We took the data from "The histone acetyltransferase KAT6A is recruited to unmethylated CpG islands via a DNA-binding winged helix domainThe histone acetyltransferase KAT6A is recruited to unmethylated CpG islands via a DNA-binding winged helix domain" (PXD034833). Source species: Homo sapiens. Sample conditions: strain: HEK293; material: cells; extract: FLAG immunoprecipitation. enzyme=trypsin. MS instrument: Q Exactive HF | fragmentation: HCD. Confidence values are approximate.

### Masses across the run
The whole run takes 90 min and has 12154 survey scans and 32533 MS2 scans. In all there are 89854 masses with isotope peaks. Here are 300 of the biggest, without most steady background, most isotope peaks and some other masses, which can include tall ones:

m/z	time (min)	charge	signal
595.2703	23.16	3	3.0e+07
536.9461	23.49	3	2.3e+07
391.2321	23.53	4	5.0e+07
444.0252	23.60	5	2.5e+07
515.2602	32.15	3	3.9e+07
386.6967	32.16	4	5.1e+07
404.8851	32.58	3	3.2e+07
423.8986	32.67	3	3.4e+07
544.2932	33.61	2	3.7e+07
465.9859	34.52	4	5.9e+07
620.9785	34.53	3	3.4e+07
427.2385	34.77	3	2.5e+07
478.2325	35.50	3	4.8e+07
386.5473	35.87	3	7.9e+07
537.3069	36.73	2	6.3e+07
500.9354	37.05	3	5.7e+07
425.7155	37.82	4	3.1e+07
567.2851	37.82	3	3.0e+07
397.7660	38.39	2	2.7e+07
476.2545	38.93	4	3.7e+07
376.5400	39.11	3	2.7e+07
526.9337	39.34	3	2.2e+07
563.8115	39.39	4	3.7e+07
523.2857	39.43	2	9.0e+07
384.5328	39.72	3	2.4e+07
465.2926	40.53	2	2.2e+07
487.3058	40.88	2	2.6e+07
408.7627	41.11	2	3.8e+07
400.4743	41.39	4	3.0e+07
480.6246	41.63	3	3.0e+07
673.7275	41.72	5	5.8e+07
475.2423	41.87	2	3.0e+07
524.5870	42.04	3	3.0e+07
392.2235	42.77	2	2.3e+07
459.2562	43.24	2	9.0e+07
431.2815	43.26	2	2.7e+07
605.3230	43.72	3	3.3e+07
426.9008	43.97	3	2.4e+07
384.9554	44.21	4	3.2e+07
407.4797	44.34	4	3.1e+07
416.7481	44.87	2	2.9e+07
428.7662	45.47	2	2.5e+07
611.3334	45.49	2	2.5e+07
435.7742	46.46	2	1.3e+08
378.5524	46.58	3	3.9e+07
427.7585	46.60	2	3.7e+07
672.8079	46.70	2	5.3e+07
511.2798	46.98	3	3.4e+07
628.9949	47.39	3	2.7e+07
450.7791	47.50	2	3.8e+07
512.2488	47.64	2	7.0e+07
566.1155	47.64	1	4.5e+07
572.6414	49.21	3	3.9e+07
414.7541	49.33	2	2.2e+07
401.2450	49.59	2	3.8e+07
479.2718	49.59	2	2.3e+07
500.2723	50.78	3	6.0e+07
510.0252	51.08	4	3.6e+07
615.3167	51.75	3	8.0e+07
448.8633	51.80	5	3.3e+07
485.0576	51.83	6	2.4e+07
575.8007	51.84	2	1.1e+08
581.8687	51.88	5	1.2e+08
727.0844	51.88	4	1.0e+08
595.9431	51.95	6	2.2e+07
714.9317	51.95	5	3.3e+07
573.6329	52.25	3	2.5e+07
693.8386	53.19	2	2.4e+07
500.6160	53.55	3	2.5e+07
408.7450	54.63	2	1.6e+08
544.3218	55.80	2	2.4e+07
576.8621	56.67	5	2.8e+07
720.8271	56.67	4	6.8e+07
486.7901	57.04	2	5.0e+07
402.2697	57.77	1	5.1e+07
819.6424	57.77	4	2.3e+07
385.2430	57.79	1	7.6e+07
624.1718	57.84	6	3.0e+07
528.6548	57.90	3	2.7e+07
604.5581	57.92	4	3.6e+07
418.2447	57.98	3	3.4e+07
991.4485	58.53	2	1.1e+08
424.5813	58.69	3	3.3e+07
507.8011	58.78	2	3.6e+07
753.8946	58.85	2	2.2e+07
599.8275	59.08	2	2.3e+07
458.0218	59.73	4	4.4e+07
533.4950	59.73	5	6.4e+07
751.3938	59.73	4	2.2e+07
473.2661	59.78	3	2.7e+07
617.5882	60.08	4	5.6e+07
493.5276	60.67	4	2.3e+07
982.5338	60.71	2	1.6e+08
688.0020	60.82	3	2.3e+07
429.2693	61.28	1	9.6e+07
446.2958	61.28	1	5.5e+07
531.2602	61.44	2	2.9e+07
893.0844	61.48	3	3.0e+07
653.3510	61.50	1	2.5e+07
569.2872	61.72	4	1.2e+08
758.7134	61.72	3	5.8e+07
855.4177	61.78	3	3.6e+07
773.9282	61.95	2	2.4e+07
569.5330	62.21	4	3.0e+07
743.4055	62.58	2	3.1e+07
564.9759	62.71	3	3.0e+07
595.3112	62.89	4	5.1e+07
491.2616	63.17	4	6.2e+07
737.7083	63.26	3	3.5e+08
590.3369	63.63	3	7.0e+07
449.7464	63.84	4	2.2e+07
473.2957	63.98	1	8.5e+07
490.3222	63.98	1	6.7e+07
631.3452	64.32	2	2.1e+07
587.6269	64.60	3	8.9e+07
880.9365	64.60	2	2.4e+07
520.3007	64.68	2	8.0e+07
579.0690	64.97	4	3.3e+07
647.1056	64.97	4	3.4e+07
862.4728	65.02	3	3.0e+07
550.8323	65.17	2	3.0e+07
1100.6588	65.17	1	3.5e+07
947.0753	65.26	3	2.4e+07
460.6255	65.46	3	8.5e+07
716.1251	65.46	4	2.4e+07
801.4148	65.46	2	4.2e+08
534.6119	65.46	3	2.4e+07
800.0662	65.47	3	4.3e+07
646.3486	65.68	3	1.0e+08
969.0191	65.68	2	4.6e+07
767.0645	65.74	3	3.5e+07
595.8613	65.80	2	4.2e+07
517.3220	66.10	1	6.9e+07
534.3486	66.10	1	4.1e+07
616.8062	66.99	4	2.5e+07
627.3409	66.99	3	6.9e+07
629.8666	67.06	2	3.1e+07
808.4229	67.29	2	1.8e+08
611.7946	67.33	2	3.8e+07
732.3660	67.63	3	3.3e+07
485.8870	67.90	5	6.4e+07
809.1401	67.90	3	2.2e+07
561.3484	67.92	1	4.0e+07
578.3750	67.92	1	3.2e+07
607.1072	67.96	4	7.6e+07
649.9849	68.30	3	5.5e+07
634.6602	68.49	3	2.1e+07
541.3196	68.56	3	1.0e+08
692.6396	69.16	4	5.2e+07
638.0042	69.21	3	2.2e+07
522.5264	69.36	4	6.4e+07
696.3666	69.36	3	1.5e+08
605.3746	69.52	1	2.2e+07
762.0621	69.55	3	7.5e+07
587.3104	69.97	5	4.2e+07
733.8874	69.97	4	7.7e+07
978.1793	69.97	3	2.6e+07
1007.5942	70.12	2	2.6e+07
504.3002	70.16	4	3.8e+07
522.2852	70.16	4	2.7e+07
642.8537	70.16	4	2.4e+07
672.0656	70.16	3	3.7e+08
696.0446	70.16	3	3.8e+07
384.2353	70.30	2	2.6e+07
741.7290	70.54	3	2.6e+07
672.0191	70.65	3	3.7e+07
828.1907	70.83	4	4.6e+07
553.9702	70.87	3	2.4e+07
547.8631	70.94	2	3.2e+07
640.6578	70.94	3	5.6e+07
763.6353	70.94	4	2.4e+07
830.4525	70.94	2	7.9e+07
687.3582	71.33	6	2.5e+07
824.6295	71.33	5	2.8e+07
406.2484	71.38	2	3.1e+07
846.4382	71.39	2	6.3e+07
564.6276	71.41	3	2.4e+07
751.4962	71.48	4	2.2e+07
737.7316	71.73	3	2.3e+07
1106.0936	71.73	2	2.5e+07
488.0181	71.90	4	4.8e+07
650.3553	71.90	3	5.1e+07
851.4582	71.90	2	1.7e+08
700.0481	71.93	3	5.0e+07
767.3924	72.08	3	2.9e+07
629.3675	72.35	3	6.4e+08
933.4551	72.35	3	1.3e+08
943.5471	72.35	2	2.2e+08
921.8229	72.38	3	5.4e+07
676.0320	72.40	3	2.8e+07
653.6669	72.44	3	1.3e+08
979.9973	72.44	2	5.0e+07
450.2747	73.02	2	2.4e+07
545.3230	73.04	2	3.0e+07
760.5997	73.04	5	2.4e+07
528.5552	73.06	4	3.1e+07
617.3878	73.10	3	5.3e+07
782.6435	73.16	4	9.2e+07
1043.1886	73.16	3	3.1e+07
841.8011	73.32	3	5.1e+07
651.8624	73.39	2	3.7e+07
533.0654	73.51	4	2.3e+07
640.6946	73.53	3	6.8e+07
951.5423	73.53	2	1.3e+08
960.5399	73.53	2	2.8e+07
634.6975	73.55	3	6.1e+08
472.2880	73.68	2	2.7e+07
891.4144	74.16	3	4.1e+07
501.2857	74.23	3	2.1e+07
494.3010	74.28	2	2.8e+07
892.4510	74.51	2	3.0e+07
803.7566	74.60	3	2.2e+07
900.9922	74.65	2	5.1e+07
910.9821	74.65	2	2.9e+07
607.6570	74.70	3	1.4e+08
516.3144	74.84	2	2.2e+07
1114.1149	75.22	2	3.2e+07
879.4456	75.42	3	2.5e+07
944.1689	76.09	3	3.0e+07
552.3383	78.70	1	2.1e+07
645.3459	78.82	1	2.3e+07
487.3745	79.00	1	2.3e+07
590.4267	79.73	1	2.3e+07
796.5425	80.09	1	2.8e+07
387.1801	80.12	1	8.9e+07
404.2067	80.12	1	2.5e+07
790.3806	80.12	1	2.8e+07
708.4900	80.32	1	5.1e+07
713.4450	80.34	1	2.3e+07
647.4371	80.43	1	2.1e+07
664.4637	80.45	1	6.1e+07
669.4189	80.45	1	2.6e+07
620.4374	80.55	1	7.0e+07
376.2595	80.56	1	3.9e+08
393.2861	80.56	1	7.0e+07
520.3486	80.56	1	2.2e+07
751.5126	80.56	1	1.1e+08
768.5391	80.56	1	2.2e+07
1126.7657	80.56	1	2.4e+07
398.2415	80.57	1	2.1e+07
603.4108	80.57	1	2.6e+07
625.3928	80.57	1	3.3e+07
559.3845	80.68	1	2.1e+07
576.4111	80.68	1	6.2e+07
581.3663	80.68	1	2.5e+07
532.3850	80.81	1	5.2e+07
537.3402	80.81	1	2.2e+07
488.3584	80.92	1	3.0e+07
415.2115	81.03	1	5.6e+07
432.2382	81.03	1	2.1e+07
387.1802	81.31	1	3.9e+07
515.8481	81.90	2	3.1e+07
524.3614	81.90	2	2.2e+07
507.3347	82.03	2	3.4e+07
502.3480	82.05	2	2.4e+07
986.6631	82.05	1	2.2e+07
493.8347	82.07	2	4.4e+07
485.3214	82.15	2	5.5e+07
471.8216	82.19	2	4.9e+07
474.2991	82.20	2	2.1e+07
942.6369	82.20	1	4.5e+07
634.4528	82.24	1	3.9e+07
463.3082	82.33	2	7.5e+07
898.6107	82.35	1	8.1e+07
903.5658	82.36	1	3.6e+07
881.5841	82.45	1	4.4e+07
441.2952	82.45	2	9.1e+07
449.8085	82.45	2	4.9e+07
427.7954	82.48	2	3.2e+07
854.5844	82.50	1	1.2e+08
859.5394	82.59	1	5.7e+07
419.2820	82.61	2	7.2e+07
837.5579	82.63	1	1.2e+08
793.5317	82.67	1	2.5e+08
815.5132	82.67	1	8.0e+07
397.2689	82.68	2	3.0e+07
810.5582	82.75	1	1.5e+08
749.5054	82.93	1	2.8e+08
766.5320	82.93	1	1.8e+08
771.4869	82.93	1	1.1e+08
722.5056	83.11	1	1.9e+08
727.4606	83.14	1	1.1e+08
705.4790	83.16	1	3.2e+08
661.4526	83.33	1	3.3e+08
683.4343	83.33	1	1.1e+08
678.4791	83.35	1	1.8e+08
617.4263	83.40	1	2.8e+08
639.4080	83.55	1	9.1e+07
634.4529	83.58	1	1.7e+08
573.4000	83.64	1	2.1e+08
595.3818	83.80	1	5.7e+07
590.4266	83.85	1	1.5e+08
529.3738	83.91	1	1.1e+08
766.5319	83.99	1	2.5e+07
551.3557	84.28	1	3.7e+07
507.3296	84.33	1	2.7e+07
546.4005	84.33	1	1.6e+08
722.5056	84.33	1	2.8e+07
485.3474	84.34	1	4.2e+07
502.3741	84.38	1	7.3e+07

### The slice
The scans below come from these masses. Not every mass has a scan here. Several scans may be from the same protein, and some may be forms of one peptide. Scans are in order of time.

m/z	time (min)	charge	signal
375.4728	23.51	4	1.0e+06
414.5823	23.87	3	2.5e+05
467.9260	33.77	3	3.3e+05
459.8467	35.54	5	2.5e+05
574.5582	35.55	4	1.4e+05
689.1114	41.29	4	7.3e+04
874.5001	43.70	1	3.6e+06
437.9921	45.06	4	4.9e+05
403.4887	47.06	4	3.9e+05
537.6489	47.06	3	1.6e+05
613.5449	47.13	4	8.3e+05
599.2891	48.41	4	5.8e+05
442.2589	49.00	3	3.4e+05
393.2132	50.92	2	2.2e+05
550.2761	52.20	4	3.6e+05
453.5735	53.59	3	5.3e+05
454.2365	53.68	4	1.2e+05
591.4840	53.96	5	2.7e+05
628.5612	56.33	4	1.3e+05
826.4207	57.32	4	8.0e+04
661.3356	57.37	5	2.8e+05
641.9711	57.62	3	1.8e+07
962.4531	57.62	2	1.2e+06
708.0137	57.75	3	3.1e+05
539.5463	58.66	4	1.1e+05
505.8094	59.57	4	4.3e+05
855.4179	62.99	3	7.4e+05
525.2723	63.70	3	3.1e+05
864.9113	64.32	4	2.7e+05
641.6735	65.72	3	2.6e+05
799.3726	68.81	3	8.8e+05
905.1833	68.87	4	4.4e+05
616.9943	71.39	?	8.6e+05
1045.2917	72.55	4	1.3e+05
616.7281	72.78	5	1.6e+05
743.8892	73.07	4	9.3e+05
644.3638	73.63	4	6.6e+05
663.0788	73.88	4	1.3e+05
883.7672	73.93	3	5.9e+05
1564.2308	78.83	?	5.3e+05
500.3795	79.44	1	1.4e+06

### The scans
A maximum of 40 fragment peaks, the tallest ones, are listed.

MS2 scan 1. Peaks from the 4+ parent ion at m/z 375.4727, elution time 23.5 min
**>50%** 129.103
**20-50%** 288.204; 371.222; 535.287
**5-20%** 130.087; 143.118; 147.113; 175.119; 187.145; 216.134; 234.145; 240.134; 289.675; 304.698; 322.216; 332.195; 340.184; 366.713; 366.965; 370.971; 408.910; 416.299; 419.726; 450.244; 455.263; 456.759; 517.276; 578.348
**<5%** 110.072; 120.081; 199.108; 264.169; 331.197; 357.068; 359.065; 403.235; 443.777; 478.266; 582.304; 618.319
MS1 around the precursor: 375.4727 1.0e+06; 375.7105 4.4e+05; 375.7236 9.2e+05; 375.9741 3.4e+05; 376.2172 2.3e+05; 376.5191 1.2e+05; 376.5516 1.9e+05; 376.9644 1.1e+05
Potential peptides:
1) EKQQVKDVQKLR - 99%
Source protein: Ribosome biogenesis protein BRX1 homolog (BRIX1, Q8TDN6)
Ions assigned:
175.12	y1
240.13	b2-H2O
264.17	y4-NH3^2
288.20	y2
322.22	y5^2
370.97	p-H2O^4
371.22	b6^2
416.30	y3
419.73	b7-H2O^2
443.78	y7^2
478.27	b8^2

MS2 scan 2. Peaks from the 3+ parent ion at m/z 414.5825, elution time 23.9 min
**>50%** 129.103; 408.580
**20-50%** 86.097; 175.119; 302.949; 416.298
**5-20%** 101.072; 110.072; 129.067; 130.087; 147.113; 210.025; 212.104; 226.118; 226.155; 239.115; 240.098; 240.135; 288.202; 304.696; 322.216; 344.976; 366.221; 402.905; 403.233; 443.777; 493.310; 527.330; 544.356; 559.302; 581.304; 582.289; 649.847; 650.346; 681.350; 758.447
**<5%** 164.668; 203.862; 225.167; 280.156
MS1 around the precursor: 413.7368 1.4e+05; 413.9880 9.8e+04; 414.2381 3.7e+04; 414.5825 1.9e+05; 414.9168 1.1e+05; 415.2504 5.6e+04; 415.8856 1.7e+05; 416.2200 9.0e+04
Relative to scan 1, the neutral mass is about 257.14 Da lighter. The peaks in common include that scan's y1, y2, y3, y5^2 and y7^2.
Potential peptides:
1) QQVKDVQKLR - 99%
Source protein: Ribosome biogenesis protein BRX1 homolog (BRIX1, Q8TDN6)
Ions assigned:
86.10	immonium L/I
101.07	a1
175.12	y1
239.12	b2-H2O
240.10	b2-NH3
288.20	y2
322.22	y5^2
408.58	p-H2O^3
416.30	y3
443.78	y7^2
493.31	y8^2
527.33	y4-NH3
544.36	y4
581.30	b5-H2O
582.29	b5-NH3
681.35	b6-NH3
758.45	y6

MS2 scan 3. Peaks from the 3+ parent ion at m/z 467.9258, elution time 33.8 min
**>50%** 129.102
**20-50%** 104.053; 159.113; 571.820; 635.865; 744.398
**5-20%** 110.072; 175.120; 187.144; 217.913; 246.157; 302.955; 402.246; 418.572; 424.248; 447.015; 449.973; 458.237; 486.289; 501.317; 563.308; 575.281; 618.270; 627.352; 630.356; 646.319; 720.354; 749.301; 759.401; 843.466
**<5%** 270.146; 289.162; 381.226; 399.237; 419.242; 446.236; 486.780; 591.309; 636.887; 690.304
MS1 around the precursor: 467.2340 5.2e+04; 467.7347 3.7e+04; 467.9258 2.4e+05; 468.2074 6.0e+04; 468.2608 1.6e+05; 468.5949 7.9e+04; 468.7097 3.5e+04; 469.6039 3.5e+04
Potential peptides:
1) MKGNKVNEVLNR - 99%
Source protein: GTP-binding protein 4 (GTPBP4, Q9BZE4)
Ions assigned:
104.05	immonium M
175.12	y1
289.16	y2
399.24	int(GNKV)
402.25	y3
424.25	y11^3
486.29	y8^2
501.32	y4
563.31	y10-NH3^2
571.82	y10^2
627.35	y11-NH3^2
630.36	y5
635.87	y11^2
744.40	y6
843.47	y7

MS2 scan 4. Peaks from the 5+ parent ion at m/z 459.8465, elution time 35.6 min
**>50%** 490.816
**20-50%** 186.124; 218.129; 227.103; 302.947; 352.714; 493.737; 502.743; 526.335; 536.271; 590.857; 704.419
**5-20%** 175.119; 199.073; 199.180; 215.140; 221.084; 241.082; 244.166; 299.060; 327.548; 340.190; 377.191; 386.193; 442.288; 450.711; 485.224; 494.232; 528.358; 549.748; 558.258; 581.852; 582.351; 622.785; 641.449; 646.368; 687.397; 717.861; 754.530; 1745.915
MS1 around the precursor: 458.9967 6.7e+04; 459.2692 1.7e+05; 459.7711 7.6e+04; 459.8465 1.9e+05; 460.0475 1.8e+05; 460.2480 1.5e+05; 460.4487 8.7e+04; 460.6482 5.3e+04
Potential peptides:
1) RKNQDEESQEAPELLKRPK - 99%
Source protein: ATP-binding cassette sub-family F member 1 (ABCF1, Q8NE71)
Ions assigned:
227.10	int(PE)
244.17	y2
327.55	y8^3
340.19	int(PEL)
377.19	b6-H2O^2
386.19	b6^2
442.29	y7^2
450.71	b7^2
485.22	b8-H2O^2
490.82	y8^2
494.23	b8^2
526.34	y9^2
528.36	y4
549.75	b9-NH3^2
558.26	b9^2
581.85	y10-H2O^2
582.35	y10-NH3^2
590.86	y10^2
622.79	b10^2
641.45	y5
646.37	y11-NH3^2
754.53	y6

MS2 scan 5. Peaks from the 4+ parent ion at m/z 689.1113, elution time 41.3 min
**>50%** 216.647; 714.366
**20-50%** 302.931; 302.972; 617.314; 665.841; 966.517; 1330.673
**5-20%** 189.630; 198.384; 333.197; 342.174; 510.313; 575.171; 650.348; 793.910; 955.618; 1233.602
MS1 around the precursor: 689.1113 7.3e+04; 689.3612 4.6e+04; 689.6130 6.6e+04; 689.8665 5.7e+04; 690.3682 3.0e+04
Potential peptides:
1) VLGQSSSKPAAAATGPPPGNTSSTQKWK - 60%
Source protein: Activity-dependent neuroprotector homeobox protein (ADNP, Q9H2P0), if the peptide is right
Ions assigned:
617.31	y11^2
665.84	y12^2
714.37	y13^2
1330.67	y12

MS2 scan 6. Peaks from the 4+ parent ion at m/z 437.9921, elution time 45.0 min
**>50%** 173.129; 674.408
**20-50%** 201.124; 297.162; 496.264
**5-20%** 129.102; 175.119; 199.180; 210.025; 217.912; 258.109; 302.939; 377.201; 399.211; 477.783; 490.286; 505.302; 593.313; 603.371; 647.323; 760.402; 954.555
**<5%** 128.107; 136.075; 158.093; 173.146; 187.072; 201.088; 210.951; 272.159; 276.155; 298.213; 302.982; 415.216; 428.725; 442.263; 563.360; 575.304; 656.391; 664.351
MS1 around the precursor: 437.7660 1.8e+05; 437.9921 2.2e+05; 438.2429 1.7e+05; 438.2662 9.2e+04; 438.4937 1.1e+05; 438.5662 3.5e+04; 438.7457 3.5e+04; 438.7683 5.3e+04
Potential peptides:
1) KLKLDVGEAMAPPSHR - 90%
Source protein: Proline-, glutamic acid- and leucine-rich protein 1 (PELP1, Q8IZL8)
Ions assigned:
158.09	y1-NH3
175.12	y1
258.11	int(GEA)
297.16	y5^2
399.21	y3
442.26	b8^2
477.78	b9^2
496.26	y4
575.30	y5-H2O
593.31	y5
647.32	y6-NH3
664.35	y6
954.56	b9

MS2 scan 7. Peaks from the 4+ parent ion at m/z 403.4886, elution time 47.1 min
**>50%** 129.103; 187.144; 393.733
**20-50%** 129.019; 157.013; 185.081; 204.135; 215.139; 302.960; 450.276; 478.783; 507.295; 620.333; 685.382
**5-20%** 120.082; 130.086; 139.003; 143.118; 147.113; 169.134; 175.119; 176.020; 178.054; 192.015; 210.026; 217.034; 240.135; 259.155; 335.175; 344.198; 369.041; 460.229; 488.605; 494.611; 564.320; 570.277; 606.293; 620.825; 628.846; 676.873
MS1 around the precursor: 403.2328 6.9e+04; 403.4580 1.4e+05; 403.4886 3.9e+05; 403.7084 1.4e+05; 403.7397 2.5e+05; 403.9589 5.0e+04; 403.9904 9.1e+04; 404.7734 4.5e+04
Potential peptides:
1) LKLENGGLVRENLR - 99%
Source protein: ORC ubiquitin ligase 1 (OBI1, Q5W0B1)
Ions assigned:
169.13	b3-H2O^2
175.12	y1
344.20	y5^2
393.73	y6^2
450.28	y7^2
478.78	y8^2
507.30	y9^2
564.32	y10^2
620.33	y11-NH3^2
628.85	y11^2
676.87	y12-NH3^2
685.38	y12^2

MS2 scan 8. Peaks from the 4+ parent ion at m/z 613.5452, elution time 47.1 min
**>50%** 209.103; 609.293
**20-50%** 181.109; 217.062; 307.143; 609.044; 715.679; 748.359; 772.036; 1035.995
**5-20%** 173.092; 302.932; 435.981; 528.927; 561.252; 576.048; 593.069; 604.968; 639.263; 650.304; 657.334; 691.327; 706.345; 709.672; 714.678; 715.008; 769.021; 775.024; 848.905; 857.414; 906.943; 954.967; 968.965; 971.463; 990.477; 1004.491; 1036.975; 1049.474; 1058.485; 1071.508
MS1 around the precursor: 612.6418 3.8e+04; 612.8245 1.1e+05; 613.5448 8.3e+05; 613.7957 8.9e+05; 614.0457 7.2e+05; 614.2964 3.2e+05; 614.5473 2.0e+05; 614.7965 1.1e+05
Potential peptides:
1) HATAEEVEEEERDRIPGPVC[Carbamidomethyl]K - 99%
Source protein: Ribosome biogenesis protein BRX1 homolog (BRIX1, Q8TDN6)
Ions assigned:
173.09	int(AT)
181.11	a2
209.10	b2
307.14	y2
528.93	y13^3
561.25	b14^3
604.97	y15^3
609.04	p-H2O^4
609.29	p-NH3^4
639.26	b6
650.30	b17^3
657.33	y6
714.68	y18^3
715.01	y18^3 iso1
715.68	b19^3
748.36	y19^3
769.02	b20^3
772.04	y20^3
848.91	y14-NH3^2
857.41	y14^2
906.94	y15^2
971.46	y16^2
1036.00	y17^2
1071.51	y18^2

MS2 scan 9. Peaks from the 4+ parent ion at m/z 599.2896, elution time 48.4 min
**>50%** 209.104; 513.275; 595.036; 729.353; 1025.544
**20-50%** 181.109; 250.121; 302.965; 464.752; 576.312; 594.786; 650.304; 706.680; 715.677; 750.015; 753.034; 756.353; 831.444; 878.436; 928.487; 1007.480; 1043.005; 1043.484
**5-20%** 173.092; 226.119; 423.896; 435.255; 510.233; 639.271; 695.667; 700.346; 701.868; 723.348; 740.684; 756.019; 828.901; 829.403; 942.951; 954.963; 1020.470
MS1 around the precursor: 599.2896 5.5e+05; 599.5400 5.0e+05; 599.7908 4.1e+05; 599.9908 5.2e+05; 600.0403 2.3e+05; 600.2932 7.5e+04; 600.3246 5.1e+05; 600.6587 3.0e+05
Against scan 8, the neutral mass is about 57.02 Da lighter. Shared peaks include scan 8's b2, b6, b17^3 and b19^3. Moved by the same mass, divided by the ion's charge: scan 8's b20^3 to 750.02, y2 to 250.12, y14^2 to 828.90, y15^2 to 878.44, y16^2 to 942.95.
Potential peptides:
1) HATAEEVEEEERDRIPGPVCK - 99%
Source protein: Ribosome biogenesis protein BRX1 homolog (BRIX1, Q8TDN6)
Ions assigned:
173.09	int(AT)
181.11	a2
209.10	b2
250.12	y2
423.90	y11^3
435.26	y8^2
510.23	b5
594.79	p-H2O^4
595.04	p-NH3^4
639.27	b6
650.30	b17^3
695.67	y18^3
715.68	b19^3
729.35	y19^3
750.02	b20^3
753.03	y20^3
828.90	y14^2
829.40	y14^2 iso1
878.44	y15^2
942.95	y16^2
1007.48	y17^2
1043.01	y18^2

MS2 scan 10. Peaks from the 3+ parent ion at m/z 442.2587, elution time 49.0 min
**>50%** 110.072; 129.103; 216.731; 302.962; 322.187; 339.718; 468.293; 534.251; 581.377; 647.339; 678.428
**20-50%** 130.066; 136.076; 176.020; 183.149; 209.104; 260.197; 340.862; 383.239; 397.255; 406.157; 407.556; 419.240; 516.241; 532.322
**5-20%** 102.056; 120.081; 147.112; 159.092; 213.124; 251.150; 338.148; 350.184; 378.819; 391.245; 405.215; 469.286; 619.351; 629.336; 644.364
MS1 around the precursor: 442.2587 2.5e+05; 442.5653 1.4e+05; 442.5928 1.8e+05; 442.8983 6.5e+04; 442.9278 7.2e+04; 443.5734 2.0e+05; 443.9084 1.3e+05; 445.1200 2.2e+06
Potential peptides:
1) KFEEIPIAHIK - 99%
Source protein: Small ribosomal subunit protein uS11m (MRPS11, P82912)
Ions assigned:
102.06	immonium E
110.07	immonium H
120.08	immonium F
129.10	y1-H2O
147.11	y1
209.10	int(AH)
251.15	int(HI)
260.20	y2
322.19	int(IAH)
339.72	y6^2
397.26	y3
405.22	b3
406.16	int(FEE)
419.24	int(PIAH)
468.29	y4
516.24	b4-H2O
532.32	int(PIAHI)
534.25	b4
581.38	y5
647.34	b5
678.43	y6

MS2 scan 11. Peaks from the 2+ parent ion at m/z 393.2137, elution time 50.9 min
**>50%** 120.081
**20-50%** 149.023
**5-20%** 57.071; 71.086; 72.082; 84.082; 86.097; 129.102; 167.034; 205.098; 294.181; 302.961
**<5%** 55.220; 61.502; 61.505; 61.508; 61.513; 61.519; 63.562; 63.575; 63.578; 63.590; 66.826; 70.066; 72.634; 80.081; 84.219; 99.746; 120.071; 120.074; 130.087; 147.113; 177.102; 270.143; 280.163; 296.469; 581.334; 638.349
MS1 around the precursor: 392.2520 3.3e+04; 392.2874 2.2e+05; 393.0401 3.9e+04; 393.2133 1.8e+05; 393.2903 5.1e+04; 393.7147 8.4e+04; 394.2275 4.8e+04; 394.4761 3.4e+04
Potential peptides:
1) FGSSLFK - 95%
Source protein: ORC ubiquitin ligase 1 (OBI1, Q5W0B1)
Ions assigned:
84.08	immonium K-NH3
86.10	immonium L/I
120.08	immonium F
129.10	y1-H2O
130.09	y1-NH3
147.11	y1
177.10	a2
205.10	b2
294.18	y2
581.33	y5
638.35	y6

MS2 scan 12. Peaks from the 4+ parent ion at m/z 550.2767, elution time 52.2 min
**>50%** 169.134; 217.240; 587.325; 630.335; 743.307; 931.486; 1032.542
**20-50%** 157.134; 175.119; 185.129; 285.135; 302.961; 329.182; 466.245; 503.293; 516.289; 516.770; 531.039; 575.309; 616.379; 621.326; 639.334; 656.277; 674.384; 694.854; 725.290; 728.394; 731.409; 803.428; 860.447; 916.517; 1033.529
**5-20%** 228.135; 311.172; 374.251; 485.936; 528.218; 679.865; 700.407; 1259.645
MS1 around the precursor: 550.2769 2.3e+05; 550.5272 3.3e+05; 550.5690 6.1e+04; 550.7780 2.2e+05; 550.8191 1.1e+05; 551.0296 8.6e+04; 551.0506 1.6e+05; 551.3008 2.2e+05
Potential peptides:
1) FHQDQSPVGGLTAEDIEKAR - 99%
Source protein: Atypical kinase COQ8A, mitochondrial (COQ8A, Q8NI60)
Ions assigned:
175.12	y1
228.14	int(GGL)
285.14	b2
311.17	int(PVGG)
329.18	int(EKA)
374.25	y3
466.25	y8^2
485.94	y14^3
503.29	y4
516.77	y9^2
528.22	b4
616.38	y5
621.33	y12-H2O^2
630.34	y12^2
656.28	b5
679.87	y13^2
725.29	b6-H2O
728.39	y14^2
731.41	y6
743.31	b6
860.45	y7
931.49	y8
1032.54	y9
1259.65	y12

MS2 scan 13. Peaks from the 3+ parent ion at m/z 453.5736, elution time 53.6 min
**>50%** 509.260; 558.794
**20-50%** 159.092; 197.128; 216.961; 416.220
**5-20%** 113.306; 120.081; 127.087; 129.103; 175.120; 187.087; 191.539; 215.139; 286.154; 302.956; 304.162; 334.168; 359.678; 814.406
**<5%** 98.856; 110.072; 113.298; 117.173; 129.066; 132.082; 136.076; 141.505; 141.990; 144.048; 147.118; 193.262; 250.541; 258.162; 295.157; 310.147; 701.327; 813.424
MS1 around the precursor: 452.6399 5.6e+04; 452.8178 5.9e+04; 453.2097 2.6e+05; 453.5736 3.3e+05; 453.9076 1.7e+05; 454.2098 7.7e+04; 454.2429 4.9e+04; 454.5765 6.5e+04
Potential peptides:
1) EIVWLEREER - 99%
Source protein: Ensconsin (MAP7, Q14244)
Ions assigned:
159.09	immonium W
175.12	y1
215.14	a2
286.15	y2-H2O
295.16	y4^2
304.16	y2
359.68	y5^2
416.22	y6^2
509.26	y7^2
558.79	y8^2
701.33	y5-NH3
813.42	y6-H2O
814.41	y6-NH3

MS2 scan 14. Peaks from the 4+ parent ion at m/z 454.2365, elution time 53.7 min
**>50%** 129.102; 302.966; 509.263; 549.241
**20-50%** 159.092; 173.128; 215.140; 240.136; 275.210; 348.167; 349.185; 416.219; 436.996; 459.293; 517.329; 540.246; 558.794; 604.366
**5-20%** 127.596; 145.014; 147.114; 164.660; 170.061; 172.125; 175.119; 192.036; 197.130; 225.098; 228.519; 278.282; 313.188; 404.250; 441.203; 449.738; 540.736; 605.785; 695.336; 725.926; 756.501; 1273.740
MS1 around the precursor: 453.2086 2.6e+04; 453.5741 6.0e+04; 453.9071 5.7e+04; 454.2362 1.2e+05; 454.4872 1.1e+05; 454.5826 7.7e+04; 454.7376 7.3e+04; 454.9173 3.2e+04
Potential peptides:
1) HSSVFHWTDLSLEKK - 99%
Source protein: Zinc finger protein 644 (ZNF644, Q9H582)
Ions assigned:
129.10	y1-H2O
147.11	y1
159.09	immonium W
225.10	b2
275.21	y2
348.17	b6^2
404.25	y3
441.20	b7^2
449.74	p-H2O^4
517.33	y4
540.25	b5-H2O
549.24	b9^2
604.37	y5
605.79	b10^2
695.34	b6

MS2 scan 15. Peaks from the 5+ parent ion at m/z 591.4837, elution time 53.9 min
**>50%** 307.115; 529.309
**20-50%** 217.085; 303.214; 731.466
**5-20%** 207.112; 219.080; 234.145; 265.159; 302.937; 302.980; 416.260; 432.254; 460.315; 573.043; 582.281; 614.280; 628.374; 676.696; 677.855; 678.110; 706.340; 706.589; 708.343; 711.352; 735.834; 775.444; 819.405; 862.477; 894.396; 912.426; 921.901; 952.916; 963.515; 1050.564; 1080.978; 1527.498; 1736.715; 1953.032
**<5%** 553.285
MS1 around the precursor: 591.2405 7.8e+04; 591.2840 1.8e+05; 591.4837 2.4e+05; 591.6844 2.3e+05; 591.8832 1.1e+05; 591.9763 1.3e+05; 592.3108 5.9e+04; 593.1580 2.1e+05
Potential peptides:
1) MSSEMHSLHNHLQSPWSTSFVPEKR selected as M+1 - 85%
Source protein: ORC ubiquitin ligase 1 (OBI1, Q5W0B1)
Ions assigned:
219.08	b2
265.16	y4^2
303.21	y2
432.25	y3
529.31	y4
628.37	y5
775.44	y6
862.48	y7
963.52	y8
1050.56	y9
1080.98	b19-NH3^2

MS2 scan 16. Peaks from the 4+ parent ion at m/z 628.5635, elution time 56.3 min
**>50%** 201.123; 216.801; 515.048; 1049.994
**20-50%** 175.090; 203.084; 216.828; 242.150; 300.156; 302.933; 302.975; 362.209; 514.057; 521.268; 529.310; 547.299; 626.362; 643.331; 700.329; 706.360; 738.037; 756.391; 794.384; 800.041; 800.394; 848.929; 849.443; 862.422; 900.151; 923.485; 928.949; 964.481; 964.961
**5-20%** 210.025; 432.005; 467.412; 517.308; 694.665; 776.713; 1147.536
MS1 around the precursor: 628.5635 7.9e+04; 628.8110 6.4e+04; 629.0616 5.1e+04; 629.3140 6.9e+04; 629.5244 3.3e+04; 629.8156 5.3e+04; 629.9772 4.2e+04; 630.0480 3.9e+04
Potential peptides:
1) IADLGNAC[Carbamidomethyl]WVHKHFTEDIQTR - 90%
Source protein: SRSF protein kinase 1 (SRPK1, Q96SB4) (or a close relative)
Ions assigned:
300.16	b3
517.31	y4
700.33	y17^3
706.36	y11^2
738.04	y18^3
800.04	y20^3
848.93	y13^2
862.42	y7
928.95	y14^2
964.48	y15^2
1049.99	y17^2

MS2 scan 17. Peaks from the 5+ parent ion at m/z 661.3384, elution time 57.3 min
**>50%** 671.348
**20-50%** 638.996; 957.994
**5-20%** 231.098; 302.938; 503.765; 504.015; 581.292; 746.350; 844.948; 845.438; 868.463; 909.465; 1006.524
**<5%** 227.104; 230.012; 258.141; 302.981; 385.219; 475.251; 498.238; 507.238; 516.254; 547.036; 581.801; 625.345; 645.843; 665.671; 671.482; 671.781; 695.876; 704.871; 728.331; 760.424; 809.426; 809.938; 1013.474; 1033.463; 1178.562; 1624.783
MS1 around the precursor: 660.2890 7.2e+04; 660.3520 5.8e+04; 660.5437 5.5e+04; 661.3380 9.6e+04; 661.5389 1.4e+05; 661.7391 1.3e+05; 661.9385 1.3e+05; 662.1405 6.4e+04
Potential peptides:
1) TEMKQGAPTSFLPPEASQLKPDRQQFQSR - 90%
Source protein: Heterogeneous nuclear ribonucleoprotein U-like protein 1 (HNRNPUL1, Q9BUJ2)
Ions assigned:
227.10	int(PE)
231.10	b2
385.22	int(KQGA)
475.25	y7^2
507.24	b10-H2O^2
516.25	b10^2
581.29	y9^2
639.00	y16^3
671.35	y17^3
728.33	b7-H2O
746.35	b7
809.43	y13^2
844.95	y14^2
909.47	y15^2
957.99	y16^2
1006.52	y17^2
1013.47	b10-H2O
1178.56	b11

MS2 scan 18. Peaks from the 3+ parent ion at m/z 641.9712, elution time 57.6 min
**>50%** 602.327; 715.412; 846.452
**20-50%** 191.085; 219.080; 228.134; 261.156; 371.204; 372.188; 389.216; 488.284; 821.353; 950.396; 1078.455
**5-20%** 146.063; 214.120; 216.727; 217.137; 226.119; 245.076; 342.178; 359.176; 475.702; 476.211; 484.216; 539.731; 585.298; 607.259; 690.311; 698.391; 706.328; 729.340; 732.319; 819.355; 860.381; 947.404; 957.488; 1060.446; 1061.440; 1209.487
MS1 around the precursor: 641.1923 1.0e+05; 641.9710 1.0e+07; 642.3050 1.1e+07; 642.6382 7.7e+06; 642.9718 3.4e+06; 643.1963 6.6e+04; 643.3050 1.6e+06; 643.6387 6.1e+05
Potential peptides:
1) MSMKEVDEQMLNVQNK - 99%
Source protein: Tubulin beta chain (TUBB, P07437) (or a close relative)
Ions assigned:
191.09	a2
214.12	int(NV)
219.08	b2
228.13	int(LN)
245.08	int(DE)
261.16	y2
342.18	int(NVQ)
359.18	int(MLN)
371.20	y3-H2O
372.19	y3-NH3
389.22	y3
475.70	b8^2
488.28	y4
539.73	b9^2
585.30	y5-NH3
602.33	y5
607.26	b5
706.33	b6
715.41	y6
821.35	b7
846.45	y7
950.40	b8
957.49	y8-NH3
1060.45	b9-H2O
1061.44	b9-H2O iso1
1078.46	b9
1209.49	b10

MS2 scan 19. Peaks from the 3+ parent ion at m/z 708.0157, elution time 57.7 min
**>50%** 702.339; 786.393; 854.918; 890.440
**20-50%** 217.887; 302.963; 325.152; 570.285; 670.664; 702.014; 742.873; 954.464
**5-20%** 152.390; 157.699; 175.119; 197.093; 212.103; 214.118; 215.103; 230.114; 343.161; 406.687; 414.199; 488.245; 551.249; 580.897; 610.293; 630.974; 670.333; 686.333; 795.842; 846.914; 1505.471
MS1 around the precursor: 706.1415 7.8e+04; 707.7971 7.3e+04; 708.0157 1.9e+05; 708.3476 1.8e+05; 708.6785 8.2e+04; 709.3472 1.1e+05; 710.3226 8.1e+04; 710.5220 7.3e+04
Potential peptides:
1) [Acetyl]-ATQAHSLSYAGC[Carbamidomethyl]NFLRQR - 90%
Source protein: RNA 3'-terminal phosphate cyclase-like protein (RCL1, Q9Y2P8)
Ions assigned:
175.12	y1
197.09	b2-H2O
212.10	int(TQ-H2O)
215.10	b2
230.11	int(TQ)
325.15	b3-H2O
343.16	b3
414.20	b4
551.25	b5
670.33	y17^3
670.66	y17^3 iso1
686.33	y11^2
702.01	p-H2O^3
702.34	p-NH3^3
742.87	y12^2
786.39	y13^2
854.92	y14^2
890.44	y15^2
954.46	y16^2

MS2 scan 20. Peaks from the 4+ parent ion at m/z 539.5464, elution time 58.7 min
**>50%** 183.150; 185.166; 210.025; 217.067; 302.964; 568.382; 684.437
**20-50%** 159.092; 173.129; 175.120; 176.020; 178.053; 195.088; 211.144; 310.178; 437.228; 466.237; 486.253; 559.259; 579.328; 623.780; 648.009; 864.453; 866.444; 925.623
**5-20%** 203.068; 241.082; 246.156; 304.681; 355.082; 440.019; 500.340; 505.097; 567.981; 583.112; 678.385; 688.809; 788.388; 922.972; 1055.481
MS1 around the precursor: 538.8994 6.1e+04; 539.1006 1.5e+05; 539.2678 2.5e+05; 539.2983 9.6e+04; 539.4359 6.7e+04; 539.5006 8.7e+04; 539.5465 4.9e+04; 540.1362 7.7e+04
Potential peptides:
1) LVPLGVNQDLDKEKMLEGR selected as M+1 - 55%
Source protein: Peregrin (BRPF1, P55201), if the peptide is right
Ions assigned:
175.12	y1
185.17	a2
648.01	y17^3
788.39	y13^2
866.44	y15^2
922.97	y16^2

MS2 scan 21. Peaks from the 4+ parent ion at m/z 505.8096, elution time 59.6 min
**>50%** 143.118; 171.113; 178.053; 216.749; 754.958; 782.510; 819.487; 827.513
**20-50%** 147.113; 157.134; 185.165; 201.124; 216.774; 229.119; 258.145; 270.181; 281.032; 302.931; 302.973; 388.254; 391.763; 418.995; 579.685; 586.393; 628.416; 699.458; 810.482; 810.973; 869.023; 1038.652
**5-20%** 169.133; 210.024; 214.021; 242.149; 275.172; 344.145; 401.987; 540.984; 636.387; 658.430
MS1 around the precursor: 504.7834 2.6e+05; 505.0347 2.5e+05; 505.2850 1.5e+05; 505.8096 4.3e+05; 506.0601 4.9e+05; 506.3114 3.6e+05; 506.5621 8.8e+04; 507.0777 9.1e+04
Potential peptides:
1) IGLVEDLNKGAKPVVVLQK - 99%
Source protein: Nipped-B-like protein (NIPBL, Q6KC79)
Ions assigned:
143.12	a2
147.11	y1
171.11	b2
201.12	int(VE-CO)
229.12	int(VE)
242.15	int(LQ)
258.15	y2-NH3
270.18	int(GLV)
275.17	y2
344.15	int(VED)
388.25	y3
391.76	y7^2
579.69	y16^3
586.39	y5
636.39	y18^3
754.96	y14^2
782.51	y7
810.48	y15-H2O^2
810.97	y15-NH3^2
819.49	y15^2
869.02	y16^2
1038.65	y10

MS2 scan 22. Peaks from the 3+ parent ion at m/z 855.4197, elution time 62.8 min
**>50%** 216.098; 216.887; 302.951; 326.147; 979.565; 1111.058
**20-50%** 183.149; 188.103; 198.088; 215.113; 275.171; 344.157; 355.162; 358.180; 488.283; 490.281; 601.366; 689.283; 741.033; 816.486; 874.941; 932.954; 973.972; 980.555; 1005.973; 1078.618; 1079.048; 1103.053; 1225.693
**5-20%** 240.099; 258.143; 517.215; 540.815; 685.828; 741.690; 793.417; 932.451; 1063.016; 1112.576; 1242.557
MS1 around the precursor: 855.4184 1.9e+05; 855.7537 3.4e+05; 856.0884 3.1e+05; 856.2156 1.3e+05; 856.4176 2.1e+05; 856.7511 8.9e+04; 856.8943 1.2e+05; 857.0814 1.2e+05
Potential peptides:
1) NTQPIM[Oxidation]NTN[Deamidated]GSYFVYSKLNVQK selected as M+1 - 85%
Ions assigned:
188.10	a2
198.09	b2-H2O
216.10	b2
258.14	y2-NH3
275.17	y2
326.15	b3-H2O
344.16	b3
358.18	int(PIM[Oxidation])
488.28	y4
490.28	y8^2
601.37	y5
816.49	y7
874.94	y15^2
979.57	y8
1078.62	y9
1225.69	y10

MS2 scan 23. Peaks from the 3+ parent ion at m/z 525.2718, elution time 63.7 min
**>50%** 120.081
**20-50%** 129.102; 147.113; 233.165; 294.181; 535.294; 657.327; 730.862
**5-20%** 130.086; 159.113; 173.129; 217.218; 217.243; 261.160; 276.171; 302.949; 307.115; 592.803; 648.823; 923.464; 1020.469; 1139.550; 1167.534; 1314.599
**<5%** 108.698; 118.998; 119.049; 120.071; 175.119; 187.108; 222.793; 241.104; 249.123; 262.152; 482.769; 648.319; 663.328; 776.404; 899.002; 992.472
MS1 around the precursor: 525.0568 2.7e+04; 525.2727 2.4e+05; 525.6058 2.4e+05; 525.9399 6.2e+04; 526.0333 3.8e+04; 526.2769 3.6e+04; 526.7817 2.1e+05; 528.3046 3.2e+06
Potential peptides:
1) LFEDQRFGSSLFK - 99%
Source protein: ORC ubiquitin ligase 1 (OBI1, Q5W0B1)
Ions assigned:
120.08	immonium F
129.10	y1-H2O
130.09	y1-NH3
147.11	y1
233.17	a2
261.16	b2
276.17	y2-H2O
294.18	y2
535.29	y9^2
592.80	y10^2
648.32	y11-H2O^2
648.82	y11-H2O^2 iso1
657.33	y11^2
730.86	y12^2
1139.55	a10
1167.53	b10

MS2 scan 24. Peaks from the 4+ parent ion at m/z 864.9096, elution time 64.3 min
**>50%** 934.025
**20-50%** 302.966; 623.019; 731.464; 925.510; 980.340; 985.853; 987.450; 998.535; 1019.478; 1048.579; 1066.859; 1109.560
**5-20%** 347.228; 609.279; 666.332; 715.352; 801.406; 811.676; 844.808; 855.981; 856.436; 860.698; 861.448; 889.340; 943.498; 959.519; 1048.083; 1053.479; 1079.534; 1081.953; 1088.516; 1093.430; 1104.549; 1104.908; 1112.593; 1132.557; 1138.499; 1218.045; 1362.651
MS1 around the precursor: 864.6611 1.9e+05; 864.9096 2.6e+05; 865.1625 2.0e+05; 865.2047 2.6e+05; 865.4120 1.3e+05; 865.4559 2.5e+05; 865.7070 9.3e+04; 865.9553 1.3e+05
Potential peptides:
1) KEAESC[Carbamidomethyl]DC[Carbamidomethyl]LQGFQLTHSLGGGTGSGM[Oxidation]GTLLISK selected as M+1 - 30%
2) KEAESC[Carbamidomethyl]DC[Carbamidomethyl]LQGFQ[Deamidated]LTHSLGGGTGSGM[Oxidation]GTLLISK - 10%
3) KEAESC[Carbamidomethyl]DC[Carbamidomethyl]LQ[Deamidated]GFQLTHSLGGGTGSGM[Oxidation]GTLLISK - 10%
4) KEAESC[Carbamidomethyl]DC[Carbamidomethyl]LQ[Deamidated]GFQLTHSLGGGTGSGM[Oxidation]GTLLLSK - 10%
Source protein: Tubulin beta chain (TUBB, P07437) (or a close relative), if the peptide is right
Ions assigned for the leading candidate:
347.23	y3
731.46	y7
943.50	y20-NH3^2
980.34	b8
1093.43	b9
1109.56	y23-NH3^2
1138.50	b21^2

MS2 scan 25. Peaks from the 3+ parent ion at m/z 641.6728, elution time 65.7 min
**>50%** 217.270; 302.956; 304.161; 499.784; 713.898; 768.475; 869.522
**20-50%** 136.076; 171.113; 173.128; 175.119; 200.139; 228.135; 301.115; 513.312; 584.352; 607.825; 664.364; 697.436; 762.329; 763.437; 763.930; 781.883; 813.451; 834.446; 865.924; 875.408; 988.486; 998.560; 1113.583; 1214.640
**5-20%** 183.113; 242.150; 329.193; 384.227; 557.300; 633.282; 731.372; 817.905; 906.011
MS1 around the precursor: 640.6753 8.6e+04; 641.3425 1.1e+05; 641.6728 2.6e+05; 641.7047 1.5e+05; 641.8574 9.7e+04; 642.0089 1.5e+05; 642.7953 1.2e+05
Potential peptides: unidentified

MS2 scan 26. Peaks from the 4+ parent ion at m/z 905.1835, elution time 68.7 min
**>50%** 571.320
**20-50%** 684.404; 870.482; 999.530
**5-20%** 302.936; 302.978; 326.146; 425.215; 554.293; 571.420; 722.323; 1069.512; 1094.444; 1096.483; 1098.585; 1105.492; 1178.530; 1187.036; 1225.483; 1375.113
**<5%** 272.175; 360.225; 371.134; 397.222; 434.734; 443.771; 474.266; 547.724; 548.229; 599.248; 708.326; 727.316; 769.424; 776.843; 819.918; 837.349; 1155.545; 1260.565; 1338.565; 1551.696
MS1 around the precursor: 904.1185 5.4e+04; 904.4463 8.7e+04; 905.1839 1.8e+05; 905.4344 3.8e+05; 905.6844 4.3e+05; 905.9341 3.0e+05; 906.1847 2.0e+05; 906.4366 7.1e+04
Potential peptides:
1) MSM[Oxidation]KEVDEQMLNVQNKNSSYFVEWIPNNVK - 65%
2) M[Oxidation]SMKEVDEQMLNVQNKNSSYFVEWIPNNVK - 30%
Same sequence; the site is what is uncertain.
Source protein: Tubulin beta chain (TUBB, P07437) (or a close relative)
Ions assigned for the leading candidate:
326.15	int(PNN)
360.23	y3
397.22	int(WIP)
425.22	int(PNNV)
474.27	y4
547.72	b9^2
548.23	b9^2 iso1
554.29	y5-NH3
571.32	y5
684.40	y6
708.33	b18^3
722.32	b6
837.35	b7
870.48	y7
999.53	y8
1094.44	b9
1096.48	b19-H2O^2
1098.59	y9
1105.49	b19^2
1178.53	b20-NH3^2
1187.04	b20^2
1225.48	b10
1260.57	b21^2
1338.57	b11
1551.70	b13

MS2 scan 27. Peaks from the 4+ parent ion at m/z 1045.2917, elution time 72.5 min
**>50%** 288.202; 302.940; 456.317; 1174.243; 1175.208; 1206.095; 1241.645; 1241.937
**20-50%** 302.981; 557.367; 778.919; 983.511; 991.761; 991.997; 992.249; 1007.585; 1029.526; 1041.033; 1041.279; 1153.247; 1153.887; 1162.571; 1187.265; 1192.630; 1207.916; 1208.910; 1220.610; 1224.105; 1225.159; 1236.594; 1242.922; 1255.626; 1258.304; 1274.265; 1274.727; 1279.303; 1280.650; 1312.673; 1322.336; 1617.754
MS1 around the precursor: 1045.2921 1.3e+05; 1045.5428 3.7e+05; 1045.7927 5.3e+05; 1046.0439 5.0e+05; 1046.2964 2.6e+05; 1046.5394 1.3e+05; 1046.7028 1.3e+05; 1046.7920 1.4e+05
Potential peptides:
1) TLKLTTPTYGDLNHLVSATM[Oxidation]SGVTTC[Carbamidomethyl]LRFPGQLNADLR - 60%
Source protein: Tubulin beta chain (TUBB, P07437) (or a close relative), if the peptide is right
Ions assigned:
288.20	y2
456.32	b4
557.37	b5
983.51	y9
1041.03	p-NH3^4
1041.28	p-NH3^4 iso1
1162.57	y21^2
1174.24	y32^3
1206.10	y22^2
1207.92	y33^3
1255.63	y23^2
1279.30	y35^3

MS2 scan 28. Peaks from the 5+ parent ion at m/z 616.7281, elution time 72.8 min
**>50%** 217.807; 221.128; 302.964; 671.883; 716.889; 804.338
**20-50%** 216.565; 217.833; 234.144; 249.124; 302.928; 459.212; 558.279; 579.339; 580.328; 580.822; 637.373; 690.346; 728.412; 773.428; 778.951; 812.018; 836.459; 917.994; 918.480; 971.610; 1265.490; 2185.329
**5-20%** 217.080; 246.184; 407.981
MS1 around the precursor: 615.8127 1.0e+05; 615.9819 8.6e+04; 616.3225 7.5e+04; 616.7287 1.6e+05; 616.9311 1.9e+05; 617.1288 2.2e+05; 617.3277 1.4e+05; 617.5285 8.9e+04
Potential peptides:
1) TFGKQQWQQLYDTLNAWKQNLNKVK - 90%
Source protein: Eukaryotic translation initiation factor 3 subunit M (EIF3M, Q7L2H7)
Ions assigned:
221.13	a2
246.18	y2
249.12	b2
579.34	y9^2
671.88	y11^2
690.35	b6
728.41	y12^2
778.95	y13^2
836.46	y14^2
917.99	y15^2
971.61	y8

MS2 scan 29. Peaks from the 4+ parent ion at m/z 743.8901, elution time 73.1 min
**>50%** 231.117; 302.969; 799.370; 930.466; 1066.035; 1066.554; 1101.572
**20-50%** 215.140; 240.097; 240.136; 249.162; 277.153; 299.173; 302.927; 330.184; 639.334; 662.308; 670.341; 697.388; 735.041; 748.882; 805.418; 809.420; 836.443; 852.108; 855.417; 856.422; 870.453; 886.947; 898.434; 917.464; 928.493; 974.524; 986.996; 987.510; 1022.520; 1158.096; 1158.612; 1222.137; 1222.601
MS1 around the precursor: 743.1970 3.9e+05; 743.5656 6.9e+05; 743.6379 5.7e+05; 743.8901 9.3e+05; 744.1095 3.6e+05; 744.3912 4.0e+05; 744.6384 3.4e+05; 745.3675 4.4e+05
Potential peptides:
1) MVVAQQLASALSYLENKNLVHGNVC[Carbamidomethyl]GR selected as M+1 - 99%
Source protein: Non-receptor tyrosine-protein kinase TYK2 (TYK2, P29597)
Ions assigned:
231.12	b2
249.16	int(YL-CO)
277.15	int(YL)
299.17	int(VAQ)
330.18	b3
639.33	b6-H2O
662.31	y6
748.88	y13^2
799.37	y7
805.42	y14^2
886.95	y15^2
898.43	y8
928.49	b9
930.47	y16^2
987.00	y17^2
1022.52	y18^2
1066.04	y19^2
1101.57	y20^2
1158.10	y21^2
1222.14	y22^2

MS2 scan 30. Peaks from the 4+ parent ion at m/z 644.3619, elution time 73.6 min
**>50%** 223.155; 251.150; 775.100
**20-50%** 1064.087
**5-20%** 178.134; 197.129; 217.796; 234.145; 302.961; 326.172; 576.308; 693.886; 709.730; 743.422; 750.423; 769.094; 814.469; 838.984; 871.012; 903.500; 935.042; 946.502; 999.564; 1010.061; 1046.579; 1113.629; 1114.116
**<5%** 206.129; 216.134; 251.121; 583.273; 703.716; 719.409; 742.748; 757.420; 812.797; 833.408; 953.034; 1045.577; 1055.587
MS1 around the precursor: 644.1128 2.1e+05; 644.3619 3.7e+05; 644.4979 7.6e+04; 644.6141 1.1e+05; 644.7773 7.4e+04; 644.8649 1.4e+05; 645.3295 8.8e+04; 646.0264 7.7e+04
Potential peptides:
1) HLPVEEQLKLLLERLDEVNASK selected as M+1 - 99%
Source protein: Peregrin (BRPF1, P55201)
Ions assigned:
197.13	int(PV)
216.13	y2-H2O
223.16	a2
234.15	y2
251.15	b2
326.17	int(PVE)
576.31	b5
583.27	int(PVEEQ)
693.89	y12^2
709.73	y18^3
742.75	y19^3
750.42	y13^2
775.10	y20^3
812.80	y21^3
814.47	y14^2
833.41	b7
871.01	y15^2
935.04	y16^2
946.50	b8
999.56	y17^2
1055.59	y18-NH3^2
1064.09	y18^2
1113.63	y19^2

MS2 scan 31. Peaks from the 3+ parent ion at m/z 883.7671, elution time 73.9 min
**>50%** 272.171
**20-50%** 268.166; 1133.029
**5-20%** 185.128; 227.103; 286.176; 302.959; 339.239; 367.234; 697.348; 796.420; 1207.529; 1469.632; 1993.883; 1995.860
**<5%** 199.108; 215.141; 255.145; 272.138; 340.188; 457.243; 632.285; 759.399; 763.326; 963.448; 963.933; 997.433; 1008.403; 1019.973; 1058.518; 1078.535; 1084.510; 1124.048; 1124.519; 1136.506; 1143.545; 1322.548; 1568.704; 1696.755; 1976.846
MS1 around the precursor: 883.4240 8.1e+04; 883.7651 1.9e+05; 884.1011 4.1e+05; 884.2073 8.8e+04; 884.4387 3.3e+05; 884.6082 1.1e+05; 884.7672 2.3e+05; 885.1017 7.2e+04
Potential peptides:
1) ALTVPELTQQVFDAKNMMAACDPR - 99%
Source protein: Tubulin beta chain (TUBB, P07437)
Ions assigned:
185.13	b2
199.11	int(PE-CO)
215.14	int(LT)
227.10	int(PE)
255.15	y2-NH3
268.17	b3-H2O
272.17	y2
286.18	b3
340.19	int(PEL)
367.23	b4-H2O
457.24	int(TQQV)
632.29	y6
697.35	int(PELTQQ)
763.33	y7
963.45	y17^2
1008.40	y9
1019.97	y18^2
1084.51	y19^2
1124.52	y20-NH3^2
1133.03	y20^2
1136.51	y10
1207.53	y11
1322.55	y12
1469.63	y13
1568.70	y14
1696.76	y15

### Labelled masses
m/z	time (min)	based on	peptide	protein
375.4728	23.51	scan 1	EKQQVKDVQKLR	BRIX1
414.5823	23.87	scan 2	QQVKDVQKLR	BRIX1
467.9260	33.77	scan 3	MKGNKVNEVLNR	GTPBP4
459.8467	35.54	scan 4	RKNQDEESQEAPELLKRPK	ABCF1
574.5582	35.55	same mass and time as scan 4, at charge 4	RKNQDEESQEAPELLKRPK	ABCF1
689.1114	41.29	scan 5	VLGQSSSKPAAAATGPPPGNTSSTQKWK (uncertain)	ADNP, if the peptide is right
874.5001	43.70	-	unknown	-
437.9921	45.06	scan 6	KLKLDVGEAMAPPSHR	PELP1
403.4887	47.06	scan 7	LKLENGGLVRENLR	OBI1
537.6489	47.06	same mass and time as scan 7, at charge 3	LKLENGGLVRENLR	OBI1
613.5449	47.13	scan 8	HATAEEVEEEERDRIPGPVC[Carbamidomethyl]K	BRIX1
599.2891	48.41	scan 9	HATAEEVEEEERDRIPGPVCK	BRIX1
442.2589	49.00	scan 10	KFEEIPIAHIK	MRPS11
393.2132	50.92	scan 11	FGSSLFK	OBI1
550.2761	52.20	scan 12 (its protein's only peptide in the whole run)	FHQDQSPVGGLTAEDIEKAR	COQ8A (rests on one peptide)
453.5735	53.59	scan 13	EIVWLEREER	MAP7
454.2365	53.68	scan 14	HSSVFHWTDLSLEKK	ZNF644
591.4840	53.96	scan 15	MSSEMHSLHNHLQSPWSTSFVPEKR selected as M+1	OBI1
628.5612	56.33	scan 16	IADLGNAC[Carbamidomethyl]WVHKHFTEDIQTR	SRPK1 (or a close relative)
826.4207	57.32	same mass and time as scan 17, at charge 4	TEMKQGAPTSFLPPEASQLKPDRQQFQSR	HNRNPUL1
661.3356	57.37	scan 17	TEMKQGAPTSFLPPEASQLKPDRQQFQSR	HNRNPUL1
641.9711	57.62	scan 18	MSMKEVDEQMLNVQNK	TUBB (or a close relative)
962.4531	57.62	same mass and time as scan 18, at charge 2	MSMKEVDEQMLNVQNK	TUBB (or a close relative)
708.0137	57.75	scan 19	[Acetyl]-ATQAHSLSYAGC[Carbamidomethyl]NFLRQR	RCL1
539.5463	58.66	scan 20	LVPLGVNQDLDKEKMLEGR selected as M+1 (uncertain)	BRPF1, if the peptide is right
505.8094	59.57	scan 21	IGLVEDLNKGAKPVVVLQK	NIPBL
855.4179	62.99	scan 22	NTQPIM[Oxidation]NTN[Deamidated]GSYFVYSKLNVQK selected as M+1	-
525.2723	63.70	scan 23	LFEDQRFGSSLFK	OBI1
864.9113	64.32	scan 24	KEAESC[Carbamidomethyl]DC[Carbamidomethyl]LQGFQLTHSLGGGTGSGM[Oxidation]GTLLISK selected as M+1 (only a guess)	TUBB (or a close relative), if the peptide is right
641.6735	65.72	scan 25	unknown	-
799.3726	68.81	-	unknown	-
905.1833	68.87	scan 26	MSM[Oxidation]KEVDEQMLNVQNKNSSYFVEWIPNNVK (site uncertain)	TUBB (or a close relative)
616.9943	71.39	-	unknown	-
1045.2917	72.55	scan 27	TLKLTTPTYGDLNHLVSATM[Oxidation]SGVTTC[Carbamidomethyl]LRFPGQLNADLR (uncertain)	TUBB (or a close relative), if the peptide is right
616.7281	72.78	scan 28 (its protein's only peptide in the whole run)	TFGKQQWQQLYDTLNAWKQNLNKVK	EIF3M (rests on one peptide)
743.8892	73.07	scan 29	MVVAQQLASALSYLENKNLVHGNVC[Carbamidomethyl]GR selected as M+1	TYK2
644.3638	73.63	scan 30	HLPVEEQLKLLLERLDEVNASK selected as M+1	BRPF1
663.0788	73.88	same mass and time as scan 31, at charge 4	ALTVPELTQQVFDAKNMMAACDPR	TUBB
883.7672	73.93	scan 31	ALTVPELTQQVFDAKNMMAACDPR	TUBB
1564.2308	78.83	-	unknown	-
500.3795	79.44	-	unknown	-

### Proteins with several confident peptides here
- Scans 1, 2, 8 and 9: 3 peptides of Ribosome biogenesis protein BRX1 homolog (BRIX1, Q8TDN6). These scans cover residues 33-53 and 279-290 of its 353 residues.
- Scans 7, 11, 15 and 23: 4 peptides of ORC ubiquitin ligase 1 (OBI1, Q5W0B1). These scans cover residues 188-201 and 662-699 of its 726 residues.
- Scans 18, 26 and 31: 3 peptides of Tubulin beta chain (TUBB, P07437). These scans cover residues 283-306 and 321-350 of its 444 residues. 2 of the peptides could also come from a close relative. Scans 24 and 27 may belong here too.